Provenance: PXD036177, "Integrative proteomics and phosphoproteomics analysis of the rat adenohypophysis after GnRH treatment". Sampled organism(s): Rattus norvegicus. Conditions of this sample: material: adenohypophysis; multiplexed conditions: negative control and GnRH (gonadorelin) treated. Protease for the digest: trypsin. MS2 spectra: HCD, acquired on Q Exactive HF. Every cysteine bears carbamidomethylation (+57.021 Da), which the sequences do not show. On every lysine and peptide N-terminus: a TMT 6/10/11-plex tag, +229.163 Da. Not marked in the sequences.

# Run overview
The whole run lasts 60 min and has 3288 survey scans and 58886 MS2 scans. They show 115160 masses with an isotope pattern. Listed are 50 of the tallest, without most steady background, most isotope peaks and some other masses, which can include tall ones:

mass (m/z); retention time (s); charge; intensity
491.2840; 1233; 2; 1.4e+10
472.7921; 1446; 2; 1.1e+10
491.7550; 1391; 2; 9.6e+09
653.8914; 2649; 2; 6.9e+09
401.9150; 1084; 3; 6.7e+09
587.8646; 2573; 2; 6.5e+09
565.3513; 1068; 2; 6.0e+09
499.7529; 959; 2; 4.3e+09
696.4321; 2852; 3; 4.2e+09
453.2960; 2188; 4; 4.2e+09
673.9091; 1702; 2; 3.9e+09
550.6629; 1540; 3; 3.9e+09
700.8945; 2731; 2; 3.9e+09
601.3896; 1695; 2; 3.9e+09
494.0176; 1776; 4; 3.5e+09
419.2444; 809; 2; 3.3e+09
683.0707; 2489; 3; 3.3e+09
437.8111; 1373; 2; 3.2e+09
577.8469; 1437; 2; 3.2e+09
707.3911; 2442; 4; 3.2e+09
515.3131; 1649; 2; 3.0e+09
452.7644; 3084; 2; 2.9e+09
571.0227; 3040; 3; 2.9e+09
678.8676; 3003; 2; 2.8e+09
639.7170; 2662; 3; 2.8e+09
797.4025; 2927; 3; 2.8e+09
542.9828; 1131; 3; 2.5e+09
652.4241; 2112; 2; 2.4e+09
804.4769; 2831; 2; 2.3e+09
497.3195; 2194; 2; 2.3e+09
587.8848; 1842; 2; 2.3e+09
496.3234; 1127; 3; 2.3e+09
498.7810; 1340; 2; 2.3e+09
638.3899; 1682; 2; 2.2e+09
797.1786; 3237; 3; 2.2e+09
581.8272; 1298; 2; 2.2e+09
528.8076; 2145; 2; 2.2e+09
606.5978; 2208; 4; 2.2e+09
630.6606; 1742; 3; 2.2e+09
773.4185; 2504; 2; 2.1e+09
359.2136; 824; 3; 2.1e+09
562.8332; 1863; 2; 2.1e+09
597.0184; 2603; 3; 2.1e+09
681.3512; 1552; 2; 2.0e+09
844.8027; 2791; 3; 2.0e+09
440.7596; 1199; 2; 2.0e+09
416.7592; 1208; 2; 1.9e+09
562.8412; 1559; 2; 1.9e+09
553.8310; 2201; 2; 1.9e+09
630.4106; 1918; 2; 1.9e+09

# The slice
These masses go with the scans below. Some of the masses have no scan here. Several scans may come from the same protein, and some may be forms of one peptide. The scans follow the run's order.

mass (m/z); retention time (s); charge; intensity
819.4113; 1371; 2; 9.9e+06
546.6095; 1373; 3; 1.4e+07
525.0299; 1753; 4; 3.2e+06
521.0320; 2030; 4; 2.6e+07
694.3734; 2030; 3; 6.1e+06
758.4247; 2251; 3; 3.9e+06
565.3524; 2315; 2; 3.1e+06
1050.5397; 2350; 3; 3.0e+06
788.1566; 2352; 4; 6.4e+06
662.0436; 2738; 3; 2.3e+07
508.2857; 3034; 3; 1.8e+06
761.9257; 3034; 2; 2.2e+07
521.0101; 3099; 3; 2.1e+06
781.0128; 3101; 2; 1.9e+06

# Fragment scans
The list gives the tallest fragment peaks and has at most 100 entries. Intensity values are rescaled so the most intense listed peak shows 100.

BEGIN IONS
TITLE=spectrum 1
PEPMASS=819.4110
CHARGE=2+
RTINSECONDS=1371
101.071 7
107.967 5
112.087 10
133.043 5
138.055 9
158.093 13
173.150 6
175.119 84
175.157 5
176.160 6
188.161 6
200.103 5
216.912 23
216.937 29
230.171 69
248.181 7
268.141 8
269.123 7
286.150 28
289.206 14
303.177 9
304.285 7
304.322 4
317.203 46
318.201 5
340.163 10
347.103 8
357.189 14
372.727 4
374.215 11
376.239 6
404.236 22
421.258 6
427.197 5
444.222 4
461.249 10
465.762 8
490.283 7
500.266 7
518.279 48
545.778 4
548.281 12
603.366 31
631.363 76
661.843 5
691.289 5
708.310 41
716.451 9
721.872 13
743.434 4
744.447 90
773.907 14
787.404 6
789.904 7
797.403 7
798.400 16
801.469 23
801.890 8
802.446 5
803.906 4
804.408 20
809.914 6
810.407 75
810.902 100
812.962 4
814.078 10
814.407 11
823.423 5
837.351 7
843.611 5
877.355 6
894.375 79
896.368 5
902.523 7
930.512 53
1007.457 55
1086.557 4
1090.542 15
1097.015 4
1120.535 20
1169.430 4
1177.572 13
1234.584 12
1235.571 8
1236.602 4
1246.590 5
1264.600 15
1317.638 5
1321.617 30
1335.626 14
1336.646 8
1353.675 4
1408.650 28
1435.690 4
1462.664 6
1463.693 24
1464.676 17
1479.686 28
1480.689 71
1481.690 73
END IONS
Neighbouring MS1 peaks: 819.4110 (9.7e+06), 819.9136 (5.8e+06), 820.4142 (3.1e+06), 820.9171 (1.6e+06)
Ion assignments: 175.119 = y_1+, 303.177 = y_2+, 374.215 = y_3+, 461.249 = y_4+, 548.281 = y_5+, 708.310 = y_6+, 837.351 = y_7+, 894.375 = y_8+, 1007.457 = y_9+, 1120.535 = y_10+, 1234.584 = y_11+, 1321.617 = y_12+, 317.203 = b_1+, 404.236 = b_2+, 518.279 = b_3+, 631.363 = b_4+, 744.447 = b_5+, 801.469 = b_6+, 930.512 = b_7+, 1090.542 = b_8+, 1177.572 = b_9+, 1264.600 = b_10+, 1463.693 = b_12+, 158.093 = y_1-NH3+, 286.150 = y_2-NH3+, 357.189 = y_3-NH3+, 444.222 = y_4-NH3+, 691.289 = y_6-NH3+, 877.355 = y_8-NH3+, 500.266 = b_3-H2O+, 1246.590 = b_10-H2O+, 1317.638 = b_11-H2O+, 289.206 = a_1+, 376.239 = a_2+, 490.283 = a_3+, 603.366 = a_4+, 716.451 = a_5+, 810.407 = precursor-H2O++, 810.902 = precursor-NH3++, 200.103 = internal AQ, 347.103 = internal GEC, 101.071 = imm. Q, 112.087 = imm. R-NH3, 133.043 = imm. C(cam), 230.171 = cleaved tag
Call: SSNLLGECSSAQR (99%)

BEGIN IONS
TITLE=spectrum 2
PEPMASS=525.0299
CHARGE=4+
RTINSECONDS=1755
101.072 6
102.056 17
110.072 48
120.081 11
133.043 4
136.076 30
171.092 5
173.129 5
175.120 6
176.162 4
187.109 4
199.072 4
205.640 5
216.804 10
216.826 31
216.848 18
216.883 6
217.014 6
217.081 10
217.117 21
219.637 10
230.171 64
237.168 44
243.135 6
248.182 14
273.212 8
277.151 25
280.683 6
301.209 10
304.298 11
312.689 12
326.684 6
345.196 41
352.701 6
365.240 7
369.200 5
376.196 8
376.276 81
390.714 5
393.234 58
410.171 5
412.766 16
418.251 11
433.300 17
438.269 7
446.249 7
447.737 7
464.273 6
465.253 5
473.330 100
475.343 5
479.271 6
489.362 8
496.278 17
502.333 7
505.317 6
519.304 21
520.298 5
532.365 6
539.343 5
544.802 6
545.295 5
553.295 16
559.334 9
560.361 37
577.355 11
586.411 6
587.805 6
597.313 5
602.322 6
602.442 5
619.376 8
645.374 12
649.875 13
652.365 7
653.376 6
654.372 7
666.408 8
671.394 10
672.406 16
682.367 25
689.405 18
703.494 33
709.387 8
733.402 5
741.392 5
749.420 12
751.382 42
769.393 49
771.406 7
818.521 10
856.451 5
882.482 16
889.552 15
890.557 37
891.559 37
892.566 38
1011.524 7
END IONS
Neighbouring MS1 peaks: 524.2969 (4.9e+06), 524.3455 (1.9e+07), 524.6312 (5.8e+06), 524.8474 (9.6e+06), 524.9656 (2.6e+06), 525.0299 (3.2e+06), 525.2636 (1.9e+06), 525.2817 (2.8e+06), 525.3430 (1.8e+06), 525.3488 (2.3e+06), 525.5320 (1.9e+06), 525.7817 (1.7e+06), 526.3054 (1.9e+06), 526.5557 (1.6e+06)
Ion assignments: 376.276 = y_1+, 709.387 = y_4+, 856.451 = y_5+, 602.322 = y_8++, 301.209 = b_1+, 438.269 = b_2+, 219.637 = b_2++, 553.295 = b_3+, 277.151 = b_3++, 652.365 = b_4+, 326.684 = b_4++, 390.714 = b_5++, 447.737 = b_6++, 544.802 = y_7-H2O++, 273.212 = a_1+, 101.072 = imm. Q, 102.056 = imm. E, 110.072 = imm. H, 120.081 = imm. F, 230.171 = cleaved tag
Call: AHDVQNPLHFGEM(+15.99)K (98%)
Probable second peptide in the scan: STTYSLESPK (3+), giving 418.251 = b_2+, 473.330 = y_2+, 519.304 = b_3+, 560.361 = y_3+, 682.367 = b_4+, 689.405 = y_4+, 769.393 = b_5+, 882.482 = b_6+, 1011.524 = b_7+

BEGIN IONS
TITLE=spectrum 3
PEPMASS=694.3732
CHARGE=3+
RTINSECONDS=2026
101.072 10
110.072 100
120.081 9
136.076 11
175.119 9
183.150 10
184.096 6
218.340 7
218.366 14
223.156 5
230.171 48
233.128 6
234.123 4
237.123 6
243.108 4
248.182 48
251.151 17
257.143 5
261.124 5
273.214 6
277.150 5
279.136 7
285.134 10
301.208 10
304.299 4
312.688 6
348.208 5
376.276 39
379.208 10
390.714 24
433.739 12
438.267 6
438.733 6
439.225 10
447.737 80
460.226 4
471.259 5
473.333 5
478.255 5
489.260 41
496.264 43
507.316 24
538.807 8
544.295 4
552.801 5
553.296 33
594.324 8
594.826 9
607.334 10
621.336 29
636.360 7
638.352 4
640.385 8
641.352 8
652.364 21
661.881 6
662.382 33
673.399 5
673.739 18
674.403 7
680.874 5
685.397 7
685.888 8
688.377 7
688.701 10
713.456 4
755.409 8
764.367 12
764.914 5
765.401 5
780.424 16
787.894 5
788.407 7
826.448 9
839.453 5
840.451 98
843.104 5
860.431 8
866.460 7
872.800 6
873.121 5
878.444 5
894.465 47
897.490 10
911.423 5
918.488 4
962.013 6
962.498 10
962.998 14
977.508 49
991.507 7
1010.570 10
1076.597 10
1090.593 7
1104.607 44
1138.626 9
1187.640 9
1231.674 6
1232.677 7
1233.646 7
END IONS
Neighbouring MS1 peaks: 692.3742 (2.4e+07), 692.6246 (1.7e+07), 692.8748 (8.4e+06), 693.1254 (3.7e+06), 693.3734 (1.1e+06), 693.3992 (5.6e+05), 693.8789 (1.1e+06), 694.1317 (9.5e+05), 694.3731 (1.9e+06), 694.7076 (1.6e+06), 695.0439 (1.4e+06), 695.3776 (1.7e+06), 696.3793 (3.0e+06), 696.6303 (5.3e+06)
Compared with scan 2, this peptide measures about 15.99 Da lighter. Recurring here: that scan's b_1+, b_2+, b_3+, b_3++, b_4+, b_5++, b_6++ and y_1+. Shifted by that mass, divided by the ion's charge: that scan's y_5+ to 840.451, y_8++ to 594.324.
Ion assignments: 376.276 = y_1+, 507.316 = y_2+, 636.360 = y_3+, 840.451 = y_5+, 977.508 = y_6+, 489.260 = y_6++, 1090.593 = y_7+, 1187.640 = y_8+, 594.324 = y_8++, 764.914 = y_11++, 301.208 = b_1+, 438.267 = b_2+, 553.296 = b_3+, 277.150 = b_3++, 652.364 = b_4+, 780.424 = b_5+, 390.714 = b_5++, 894.465 = b_6+, 447.737 = b_6++, 991.507 = b_7+, 496.264 = b_7++, 1104.607 = b_8+, 552.801 = b_8++, 621.336 = b_9++, 787.894 = b_12++, 438.733 = b_6-H2O++, 439.225 = b_6-NH3++, 544.295 = b_8-NH3++, 273.214 = a_1+, 688.377 = precursor-H2O+++, 688.701 = precursor-NH3+++, 223.156 = internal LH-CO, 243.108 = internal QN, 251.151 = internal LH, 285.134 = internal HF, 101.072 = imm. Q, 110.072 = imm. H, 120.081 = imm. F, 230.171 = cleaved tag, 594.826 = y_8++ iso1
Call: AHDVQNPLHFGEMK (99%)

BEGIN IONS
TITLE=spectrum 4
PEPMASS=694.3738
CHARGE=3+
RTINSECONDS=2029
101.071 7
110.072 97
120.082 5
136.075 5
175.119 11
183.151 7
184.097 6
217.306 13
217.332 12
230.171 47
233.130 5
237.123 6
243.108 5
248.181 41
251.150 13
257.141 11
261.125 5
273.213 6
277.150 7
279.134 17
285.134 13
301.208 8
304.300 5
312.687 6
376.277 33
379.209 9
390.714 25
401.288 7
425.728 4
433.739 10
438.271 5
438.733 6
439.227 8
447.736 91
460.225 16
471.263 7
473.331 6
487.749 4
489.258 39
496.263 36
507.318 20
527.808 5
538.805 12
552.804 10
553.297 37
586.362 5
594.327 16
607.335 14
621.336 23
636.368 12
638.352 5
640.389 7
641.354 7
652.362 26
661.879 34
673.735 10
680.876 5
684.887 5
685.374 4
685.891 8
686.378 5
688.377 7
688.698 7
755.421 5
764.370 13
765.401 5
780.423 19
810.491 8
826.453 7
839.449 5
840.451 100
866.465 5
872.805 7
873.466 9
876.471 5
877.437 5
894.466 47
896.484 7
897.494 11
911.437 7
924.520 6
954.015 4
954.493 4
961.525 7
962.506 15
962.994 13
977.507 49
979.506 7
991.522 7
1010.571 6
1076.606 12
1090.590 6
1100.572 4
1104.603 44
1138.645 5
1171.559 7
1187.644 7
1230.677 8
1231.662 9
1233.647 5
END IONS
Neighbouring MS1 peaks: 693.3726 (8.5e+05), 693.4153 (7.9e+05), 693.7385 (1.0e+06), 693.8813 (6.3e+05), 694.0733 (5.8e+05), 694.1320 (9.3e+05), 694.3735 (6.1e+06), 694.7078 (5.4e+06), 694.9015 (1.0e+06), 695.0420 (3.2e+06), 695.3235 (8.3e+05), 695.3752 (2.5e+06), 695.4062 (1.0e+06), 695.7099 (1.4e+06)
Same precursor as scan 3 and at about the same time. Shared peaks include scan 3's y_1+, y_2+, y_5+, y_6+, y_6++, y_7+, y_8+ and y_8++.
Ion assignments: 376.277 = y_1+, 507.318 = y_2+, 840.451 = y_5+, 977.507 = y_6+, 489.258 = y_6++, 1090.590 = y_7+, 1187.644 = y_8+, 594.327 = y_8++, 301.208 = b_1+, 438.271 = b_2+, 553.297 = b_3+, 277.150 = b_3++, 652.362 = b_4+, 780.423 = b_5+, 390.714 = b_5++, 894.466 = b_6+, 447.736 = b_6++, 991.522 = b_7+, 496.263 = b_7++, 1104.603 = b_8+, 552.804 = b_8++, 621.336 = b_9++, 877.437 = b_6-NH3+, 438.733 = b_6-H2O++, 439.227 = b_6-NH3++, 487.749 = b_7-NH3++, 273.213 = a_1+, 866.465 = a_6+, 1076.606 = a_8+, 688.377 = precursor-H2O+++, 688.698 = precursor-NH3+++, 243.108 = internal QN, 251.150 = internal LH, 257.141 = internal HF-CO, 285.134 = internal HF, 101.071 = imm. Q, 110.072 = imm. H, 120.082 = imm. F, 230.171 = cleaved tag
Call: AHDVQNPLHFGEMK (99%)

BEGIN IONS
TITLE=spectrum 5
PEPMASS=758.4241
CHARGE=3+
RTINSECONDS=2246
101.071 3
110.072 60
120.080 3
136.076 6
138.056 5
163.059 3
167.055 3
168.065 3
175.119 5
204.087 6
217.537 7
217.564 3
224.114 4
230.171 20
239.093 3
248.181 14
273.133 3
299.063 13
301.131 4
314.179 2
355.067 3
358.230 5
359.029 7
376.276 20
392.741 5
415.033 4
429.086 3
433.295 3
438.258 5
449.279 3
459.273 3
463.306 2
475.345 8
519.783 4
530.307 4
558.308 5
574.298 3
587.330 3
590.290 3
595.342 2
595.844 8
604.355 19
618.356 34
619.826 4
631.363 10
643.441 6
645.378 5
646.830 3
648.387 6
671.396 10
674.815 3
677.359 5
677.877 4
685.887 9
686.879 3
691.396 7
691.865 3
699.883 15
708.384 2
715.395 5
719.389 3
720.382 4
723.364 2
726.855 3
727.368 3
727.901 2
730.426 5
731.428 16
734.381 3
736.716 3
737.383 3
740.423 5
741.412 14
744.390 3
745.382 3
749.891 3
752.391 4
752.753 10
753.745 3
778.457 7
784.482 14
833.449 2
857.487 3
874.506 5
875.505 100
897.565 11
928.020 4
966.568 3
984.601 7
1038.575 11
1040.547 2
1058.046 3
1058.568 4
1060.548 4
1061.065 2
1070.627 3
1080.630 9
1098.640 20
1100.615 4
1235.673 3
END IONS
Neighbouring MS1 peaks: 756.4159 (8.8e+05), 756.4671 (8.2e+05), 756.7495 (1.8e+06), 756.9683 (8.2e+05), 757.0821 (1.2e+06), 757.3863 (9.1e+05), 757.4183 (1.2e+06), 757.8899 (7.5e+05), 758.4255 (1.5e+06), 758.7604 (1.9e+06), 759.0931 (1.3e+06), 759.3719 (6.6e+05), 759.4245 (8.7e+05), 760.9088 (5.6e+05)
Ion assignments: 376.276 = y_1+, 475.345 = y_2+, 778.457 = y_5+, 875.505 = y_6+, 438.258 = y_6++, 1038.575 = y_7+, 519.783 = y_7++, 358.230 = b_1+, 558.308 = b_3+, 671.396 = b_4+, 784.482 = b_5+, 897.565 = b_6+, 984.601 = b_7+, 1098.640 = b_8+, 618.356 = b_9++, 699.883 = b_10++, 857.487 = y_6-H2O+, 966.568 = b_7-H2O+, 1080.630 = b_8-H2O+, 530.307 = a_3+, 752.753 = precursor-NH3+++, 301.131 = internal HY, 101.071 = imm. Q, 110.072 = imm. H, 136.076 = imm. Y, 230.171 = cleaved tag
Call: QAEILLSNHYPSSEVK (99%)

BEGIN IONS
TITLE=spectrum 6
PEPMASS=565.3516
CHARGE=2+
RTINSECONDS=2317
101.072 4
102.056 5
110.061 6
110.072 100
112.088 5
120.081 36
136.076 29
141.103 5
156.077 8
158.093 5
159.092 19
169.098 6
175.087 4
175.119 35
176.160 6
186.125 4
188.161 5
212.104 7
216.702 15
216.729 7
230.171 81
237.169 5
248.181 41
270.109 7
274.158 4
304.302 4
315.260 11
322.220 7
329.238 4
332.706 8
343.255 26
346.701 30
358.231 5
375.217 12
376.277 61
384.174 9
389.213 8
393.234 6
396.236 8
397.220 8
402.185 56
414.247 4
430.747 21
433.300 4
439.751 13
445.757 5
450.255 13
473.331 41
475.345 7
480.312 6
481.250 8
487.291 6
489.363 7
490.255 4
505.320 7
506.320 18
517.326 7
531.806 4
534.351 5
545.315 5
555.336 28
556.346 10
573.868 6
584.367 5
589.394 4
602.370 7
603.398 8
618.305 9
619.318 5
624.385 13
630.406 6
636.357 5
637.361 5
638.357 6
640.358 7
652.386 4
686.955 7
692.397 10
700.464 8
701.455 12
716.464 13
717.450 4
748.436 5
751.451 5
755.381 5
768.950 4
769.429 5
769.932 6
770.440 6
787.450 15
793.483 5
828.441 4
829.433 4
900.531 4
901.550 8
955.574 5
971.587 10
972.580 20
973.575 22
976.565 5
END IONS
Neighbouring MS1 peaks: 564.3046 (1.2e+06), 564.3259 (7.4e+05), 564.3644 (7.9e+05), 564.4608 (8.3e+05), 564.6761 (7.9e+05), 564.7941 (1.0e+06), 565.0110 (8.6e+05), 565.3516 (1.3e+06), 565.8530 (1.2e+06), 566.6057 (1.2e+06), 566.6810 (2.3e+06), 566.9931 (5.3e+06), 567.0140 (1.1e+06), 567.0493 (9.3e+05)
Ion assignments: 175.119 = y_1+, 414.247 = y_4+, 624.385 = y_6+, 787.450 = y_7+, 343.255 = b_1+, 506.320 = b_2+, 716.464 = b_4+, 158.093 = y_1-NH3+, 396.236 = y_4-H2O+, 397.220 = y_4-NH3+, 315.260 = a_1+, 556.346 = precursor-H2O++, 112.088 = imm. R-NH3, 136.076 = imm. Y, 230.171 = cleaved tag
Call: LYPLPAAR (90%)

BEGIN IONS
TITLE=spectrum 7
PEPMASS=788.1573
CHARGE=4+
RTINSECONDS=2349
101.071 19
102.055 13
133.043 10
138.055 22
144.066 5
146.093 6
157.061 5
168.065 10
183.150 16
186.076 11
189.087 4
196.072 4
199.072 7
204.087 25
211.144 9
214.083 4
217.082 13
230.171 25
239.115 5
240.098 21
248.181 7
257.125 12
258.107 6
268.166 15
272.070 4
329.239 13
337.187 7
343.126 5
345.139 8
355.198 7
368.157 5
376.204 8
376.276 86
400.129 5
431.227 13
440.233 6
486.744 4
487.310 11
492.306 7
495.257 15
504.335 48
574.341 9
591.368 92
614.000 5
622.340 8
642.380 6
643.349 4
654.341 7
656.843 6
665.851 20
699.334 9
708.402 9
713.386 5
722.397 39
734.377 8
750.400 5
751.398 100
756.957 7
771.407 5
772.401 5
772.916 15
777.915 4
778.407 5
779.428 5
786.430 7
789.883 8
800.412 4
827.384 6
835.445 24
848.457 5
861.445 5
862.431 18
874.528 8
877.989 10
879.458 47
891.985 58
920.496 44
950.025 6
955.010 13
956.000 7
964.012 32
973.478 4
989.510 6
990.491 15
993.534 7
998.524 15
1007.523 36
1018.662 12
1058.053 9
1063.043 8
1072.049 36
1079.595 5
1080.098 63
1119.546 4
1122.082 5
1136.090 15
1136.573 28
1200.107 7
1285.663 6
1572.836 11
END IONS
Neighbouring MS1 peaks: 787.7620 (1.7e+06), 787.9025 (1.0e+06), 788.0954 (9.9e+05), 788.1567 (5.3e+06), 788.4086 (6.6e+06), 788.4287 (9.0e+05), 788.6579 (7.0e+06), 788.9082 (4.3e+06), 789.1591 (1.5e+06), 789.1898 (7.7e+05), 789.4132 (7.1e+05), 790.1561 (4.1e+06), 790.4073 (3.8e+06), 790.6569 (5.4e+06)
Ion assignments: 376.276 = y_1+, 504.335 = y_2+, 591.368 = y_3+, 751.398 = y_4+, 376.204 = y_4++, 879.458 = y_5+, 440.233 = y_5++, 1007.523 = y_6+, 622.340 = b_9++, 665.851 = b_10++, 722.397 = b_11++, 1572.836 = b_12+, 835.445 = b_13++, 891.985 = b_14++, 920.496 = b_15++, 964.012 = b_16++, 1072.049 = b_18++, 1136.090 = b_19++, 1200.107 = b_20++, 487.310 = y_2-NH3+, 574.341 = y_3-NH3+, 734.377 = y_4-NH3+, 861.445 = y_5-H2O+, 862.431 = y_5-NH3+, 431.227 = y_5-H2O++, 990.491 = y_6-NH3+, 495.257 = y_6-H2O++, 656.843 = b_10-H2O++, 713.386 = b_11-H2O++, 777.915 = b_12-H2O++, 778.407 = b_12-NH3++, 955.010 = b_16-H2O++, 998.524 = b_17-H2O++, 1063.043 = b_18-H2O++, 183.150 = internal PL-CO, 189.087 = internal ST, 199.072 = internal SE-H2O, 211.144 = internal PL, 217.082 = internal SE, 240.098 = internal EQ-H2O, 257.125 = internal QQ, 258.107 = internal EQ, 268.166 = internal PLG, 345.139 = internal SEQ, 355.198 = internal PLGS, 101.071 = imm. Q, 102.055 = imm. E, 133.043 = imm. C(cam), 230.171 = cleaved tag
Call: WSSTRPEVASIEPLGSSEQQCSQK (99%)

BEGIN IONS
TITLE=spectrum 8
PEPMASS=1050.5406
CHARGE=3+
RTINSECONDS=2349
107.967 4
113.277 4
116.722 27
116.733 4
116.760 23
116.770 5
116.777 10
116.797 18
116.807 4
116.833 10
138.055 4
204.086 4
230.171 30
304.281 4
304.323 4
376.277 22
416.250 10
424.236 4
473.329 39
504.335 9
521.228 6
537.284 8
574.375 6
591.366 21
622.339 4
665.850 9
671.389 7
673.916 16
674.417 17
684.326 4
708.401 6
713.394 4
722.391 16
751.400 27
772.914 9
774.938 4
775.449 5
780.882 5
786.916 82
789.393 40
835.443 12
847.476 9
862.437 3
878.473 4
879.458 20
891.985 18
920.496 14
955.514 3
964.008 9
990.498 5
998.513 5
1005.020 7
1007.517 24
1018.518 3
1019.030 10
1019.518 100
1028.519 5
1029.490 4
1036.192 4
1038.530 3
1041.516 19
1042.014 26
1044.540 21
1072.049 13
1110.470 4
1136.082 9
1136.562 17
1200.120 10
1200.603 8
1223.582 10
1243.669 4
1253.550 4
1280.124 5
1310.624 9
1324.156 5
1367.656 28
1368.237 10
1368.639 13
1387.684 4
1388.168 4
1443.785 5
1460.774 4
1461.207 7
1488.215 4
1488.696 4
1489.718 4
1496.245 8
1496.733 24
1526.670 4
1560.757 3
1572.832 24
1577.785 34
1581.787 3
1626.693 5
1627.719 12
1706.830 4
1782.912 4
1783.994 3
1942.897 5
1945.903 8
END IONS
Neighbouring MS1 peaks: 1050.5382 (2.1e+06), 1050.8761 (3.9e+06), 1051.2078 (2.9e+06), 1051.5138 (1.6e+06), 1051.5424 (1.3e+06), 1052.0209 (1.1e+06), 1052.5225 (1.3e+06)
Same neutral mass as scan 7, in a different charge state and at about the same time. The peaks in common include that scan's b_19++, b_20++, y_1+, y_2+, y_3+, y_4+, y_5+ and y_6+.
Ion assignments: 376.277 = y_1+, 504.335 = y_2+, 591.366 = y_3+, 751.400 = y_4+, 879.458 = y_5+, 1007.517 = y_6+, 1136.562 = y_7+, 1223.582 = y_8+, 1310.624 = y_9+, 1367.656 = y_10+, 684.326 = y_10++, 1577.785 = y_12+, 789.393 = y_12++, 1706.830 = y_13+, 1324.156 = y_22++, 416.250 = b_1+, 424.236 = b_5++, 537.284 = b_7++, 1243.669 = b_9+, 622.339 = b_9++, 665.850 = b_10++, 1443.785 = b_11+, 722.391 = b_11++, 1572.832 = b_12+, 786.916 = b_12++, 835.443 = b_13++, 891.985 = b_14++, 920.496 = b_15++, 964.008 = b_16++, 1072.049 = b_18++, 1136.082 = b_19++, 1200.120 = b_20++, 1280.124 = b_21++, 1387.684 = b_23++, 862.437 = y_5-NH3+, 990.498 = y_6-NH3+, 1560.757 = y_12-NH3+, 780.882 = y_12-NH3++, 713.394 = b_11-H2O++, 998.513 = b_17-H2O++, 1044.540 = precursor-H2O+++, 230.171 = cleaved tag
Call: WSSTRPEVASIEPLGSSEQQCSQK (99%)

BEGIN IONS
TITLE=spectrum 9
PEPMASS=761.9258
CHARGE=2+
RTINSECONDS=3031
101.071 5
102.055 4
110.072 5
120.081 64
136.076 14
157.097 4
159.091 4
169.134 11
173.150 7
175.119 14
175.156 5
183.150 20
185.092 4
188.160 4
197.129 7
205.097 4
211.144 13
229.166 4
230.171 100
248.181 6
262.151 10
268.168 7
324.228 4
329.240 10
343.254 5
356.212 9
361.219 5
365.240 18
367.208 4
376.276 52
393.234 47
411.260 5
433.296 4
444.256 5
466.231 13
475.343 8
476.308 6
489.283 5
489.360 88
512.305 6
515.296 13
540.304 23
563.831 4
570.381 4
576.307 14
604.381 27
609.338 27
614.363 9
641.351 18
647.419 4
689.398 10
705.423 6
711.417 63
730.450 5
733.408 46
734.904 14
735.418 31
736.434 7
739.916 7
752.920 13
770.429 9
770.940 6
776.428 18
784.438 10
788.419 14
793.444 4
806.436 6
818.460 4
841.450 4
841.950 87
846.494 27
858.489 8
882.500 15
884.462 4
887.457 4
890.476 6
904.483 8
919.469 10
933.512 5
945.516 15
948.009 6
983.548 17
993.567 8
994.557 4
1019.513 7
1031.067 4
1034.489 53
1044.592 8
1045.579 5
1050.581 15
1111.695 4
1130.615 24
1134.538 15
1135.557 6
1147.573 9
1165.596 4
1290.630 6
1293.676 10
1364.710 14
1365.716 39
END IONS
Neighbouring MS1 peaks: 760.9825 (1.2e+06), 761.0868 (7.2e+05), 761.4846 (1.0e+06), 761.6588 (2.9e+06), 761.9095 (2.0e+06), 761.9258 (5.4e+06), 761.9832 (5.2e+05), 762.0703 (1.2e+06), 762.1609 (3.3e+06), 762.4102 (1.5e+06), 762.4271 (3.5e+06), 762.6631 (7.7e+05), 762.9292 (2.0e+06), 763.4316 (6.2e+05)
Ion assignments: 376.276 = y_1+, 489.360 = y_2+, 882.500 = y_5+, 983.548 = y_6+, 1130.615 = y_7+, 393.234 = b_1+, 540.304 = b_2+, 641.351 = b_3+, 788.419 = b_4+, 919.469 = b_5+, 1034.489 = b_6+, 1147.573 = b_7+, 365.240 = a_1+, 512.305 = a_2+, 752.920 = precursor-H2O++, 120.081 = imm. F, 136.076 = imm. Y, 230.171 = cleaved tag
Call: YFTFMDLK (99%)
Probable second peptide in the scan: VFQEIFGVDDQSLSQVSR (3+), giving 175.119 = y_1+, 262.151 = y_2+, 361.219 = y_3+, 476.308 = b_2+, 489.283 = y_4+, 576.307 = y_5+, 689.398 = y_6+, 733.408 = b_4+, 776.428 = y_7+, 846.494 = b_5+, 904.483 = y_8+, 993.567 = b_6+, 1019.513 = y_9+, 1050.581 = b_7+, 1134.538 = y_10+, 1290.630 = y_12+

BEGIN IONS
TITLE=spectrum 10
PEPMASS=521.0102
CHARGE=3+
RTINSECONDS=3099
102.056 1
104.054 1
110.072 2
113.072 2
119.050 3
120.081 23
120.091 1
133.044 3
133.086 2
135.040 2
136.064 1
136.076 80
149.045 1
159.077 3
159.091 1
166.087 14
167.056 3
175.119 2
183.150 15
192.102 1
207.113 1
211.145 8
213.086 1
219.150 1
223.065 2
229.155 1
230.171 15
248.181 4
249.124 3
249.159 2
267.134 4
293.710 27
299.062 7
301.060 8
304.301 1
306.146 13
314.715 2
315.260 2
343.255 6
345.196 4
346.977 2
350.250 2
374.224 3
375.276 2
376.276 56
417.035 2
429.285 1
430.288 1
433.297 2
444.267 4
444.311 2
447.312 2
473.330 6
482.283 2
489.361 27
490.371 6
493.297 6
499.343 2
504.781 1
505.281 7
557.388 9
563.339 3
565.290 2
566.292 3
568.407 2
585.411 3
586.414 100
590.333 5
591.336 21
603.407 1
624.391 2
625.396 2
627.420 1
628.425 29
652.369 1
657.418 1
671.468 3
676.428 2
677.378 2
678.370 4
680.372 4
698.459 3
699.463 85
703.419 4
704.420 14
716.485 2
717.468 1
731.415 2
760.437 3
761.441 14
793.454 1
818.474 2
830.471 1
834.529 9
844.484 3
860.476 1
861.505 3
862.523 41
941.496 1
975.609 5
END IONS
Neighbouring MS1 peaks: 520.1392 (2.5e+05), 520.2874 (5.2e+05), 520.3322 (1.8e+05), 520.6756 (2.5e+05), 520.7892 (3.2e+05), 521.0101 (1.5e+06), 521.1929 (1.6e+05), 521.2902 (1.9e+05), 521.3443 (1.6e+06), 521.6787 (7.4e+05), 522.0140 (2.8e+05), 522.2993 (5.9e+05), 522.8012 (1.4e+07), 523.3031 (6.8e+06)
Ion assignments: 376.276 = y_1+, 489.361 = y_2+, 586.414 = y_3+, 293.710 = y_3++, 350.250 = y_4++, 343.255 = b_1+, 557.388 = b_3+, 628.425 = b_4+, 699.463 = b_5+, 862.523 = b_6+, 975.609 = b_7+, 568.407 = y_3-H2O+, 315.260 = a_1+, 671.468 = a_5+, 834.529 = a_6+, 183.150 = internal LP-CO, 211.145 = internal LP, 306.146 = internal AAY, 136.076 = imm. Y, 230.171 = cleaved tag
Call: ITLAAYLPLK (99%)

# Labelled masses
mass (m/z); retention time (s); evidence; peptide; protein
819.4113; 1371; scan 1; SSNLLGECSSAQR; Nup210
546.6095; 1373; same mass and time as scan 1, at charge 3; SSNLLGECSSAQR; Nup210
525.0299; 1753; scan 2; AHDVQNPLHFGEM(+15.99)K; Nup210
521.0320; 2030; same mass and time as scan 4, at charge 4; AHDVQNPLHFGEMK; Nup210
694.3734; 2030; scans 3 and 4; AHDVQNPLHFGEMK; Nup210
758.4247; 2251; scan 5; QAEILLSNHYPSSEVK; Nup210
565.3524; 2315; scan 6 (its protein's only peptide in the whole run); LYPLPAAR; Dnajb14 (rests on one peptide)
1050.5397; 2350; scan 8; WSSTRPEVASIEPLGSSEQQCSQK; Nup210
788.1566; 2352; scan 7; WSSTRPEVASIEPLGSSEQQCSQK; Nup210
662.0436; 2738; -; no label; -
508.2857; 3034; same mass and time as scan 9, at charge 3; YFTFMDLK; Nup210
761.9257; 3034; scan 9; YFTFMDLK; Nup210
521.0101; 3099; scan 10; ITLAAYLPLK; Nup210
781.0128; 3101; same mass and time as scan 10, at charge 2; ITLAAYLPLK; Nup210

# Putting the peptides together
- Scans 1, 2, 3, 4, 5, 7, 8, 9 and 10: 6 peptides of Nuclear pore membrane glycoprotein 210 (Nup210, P11654). These scans cover residues 56-79, 516-529, 635-644, 1013-1020, 1585-1597 and 1695-1710 of its 1886 residues.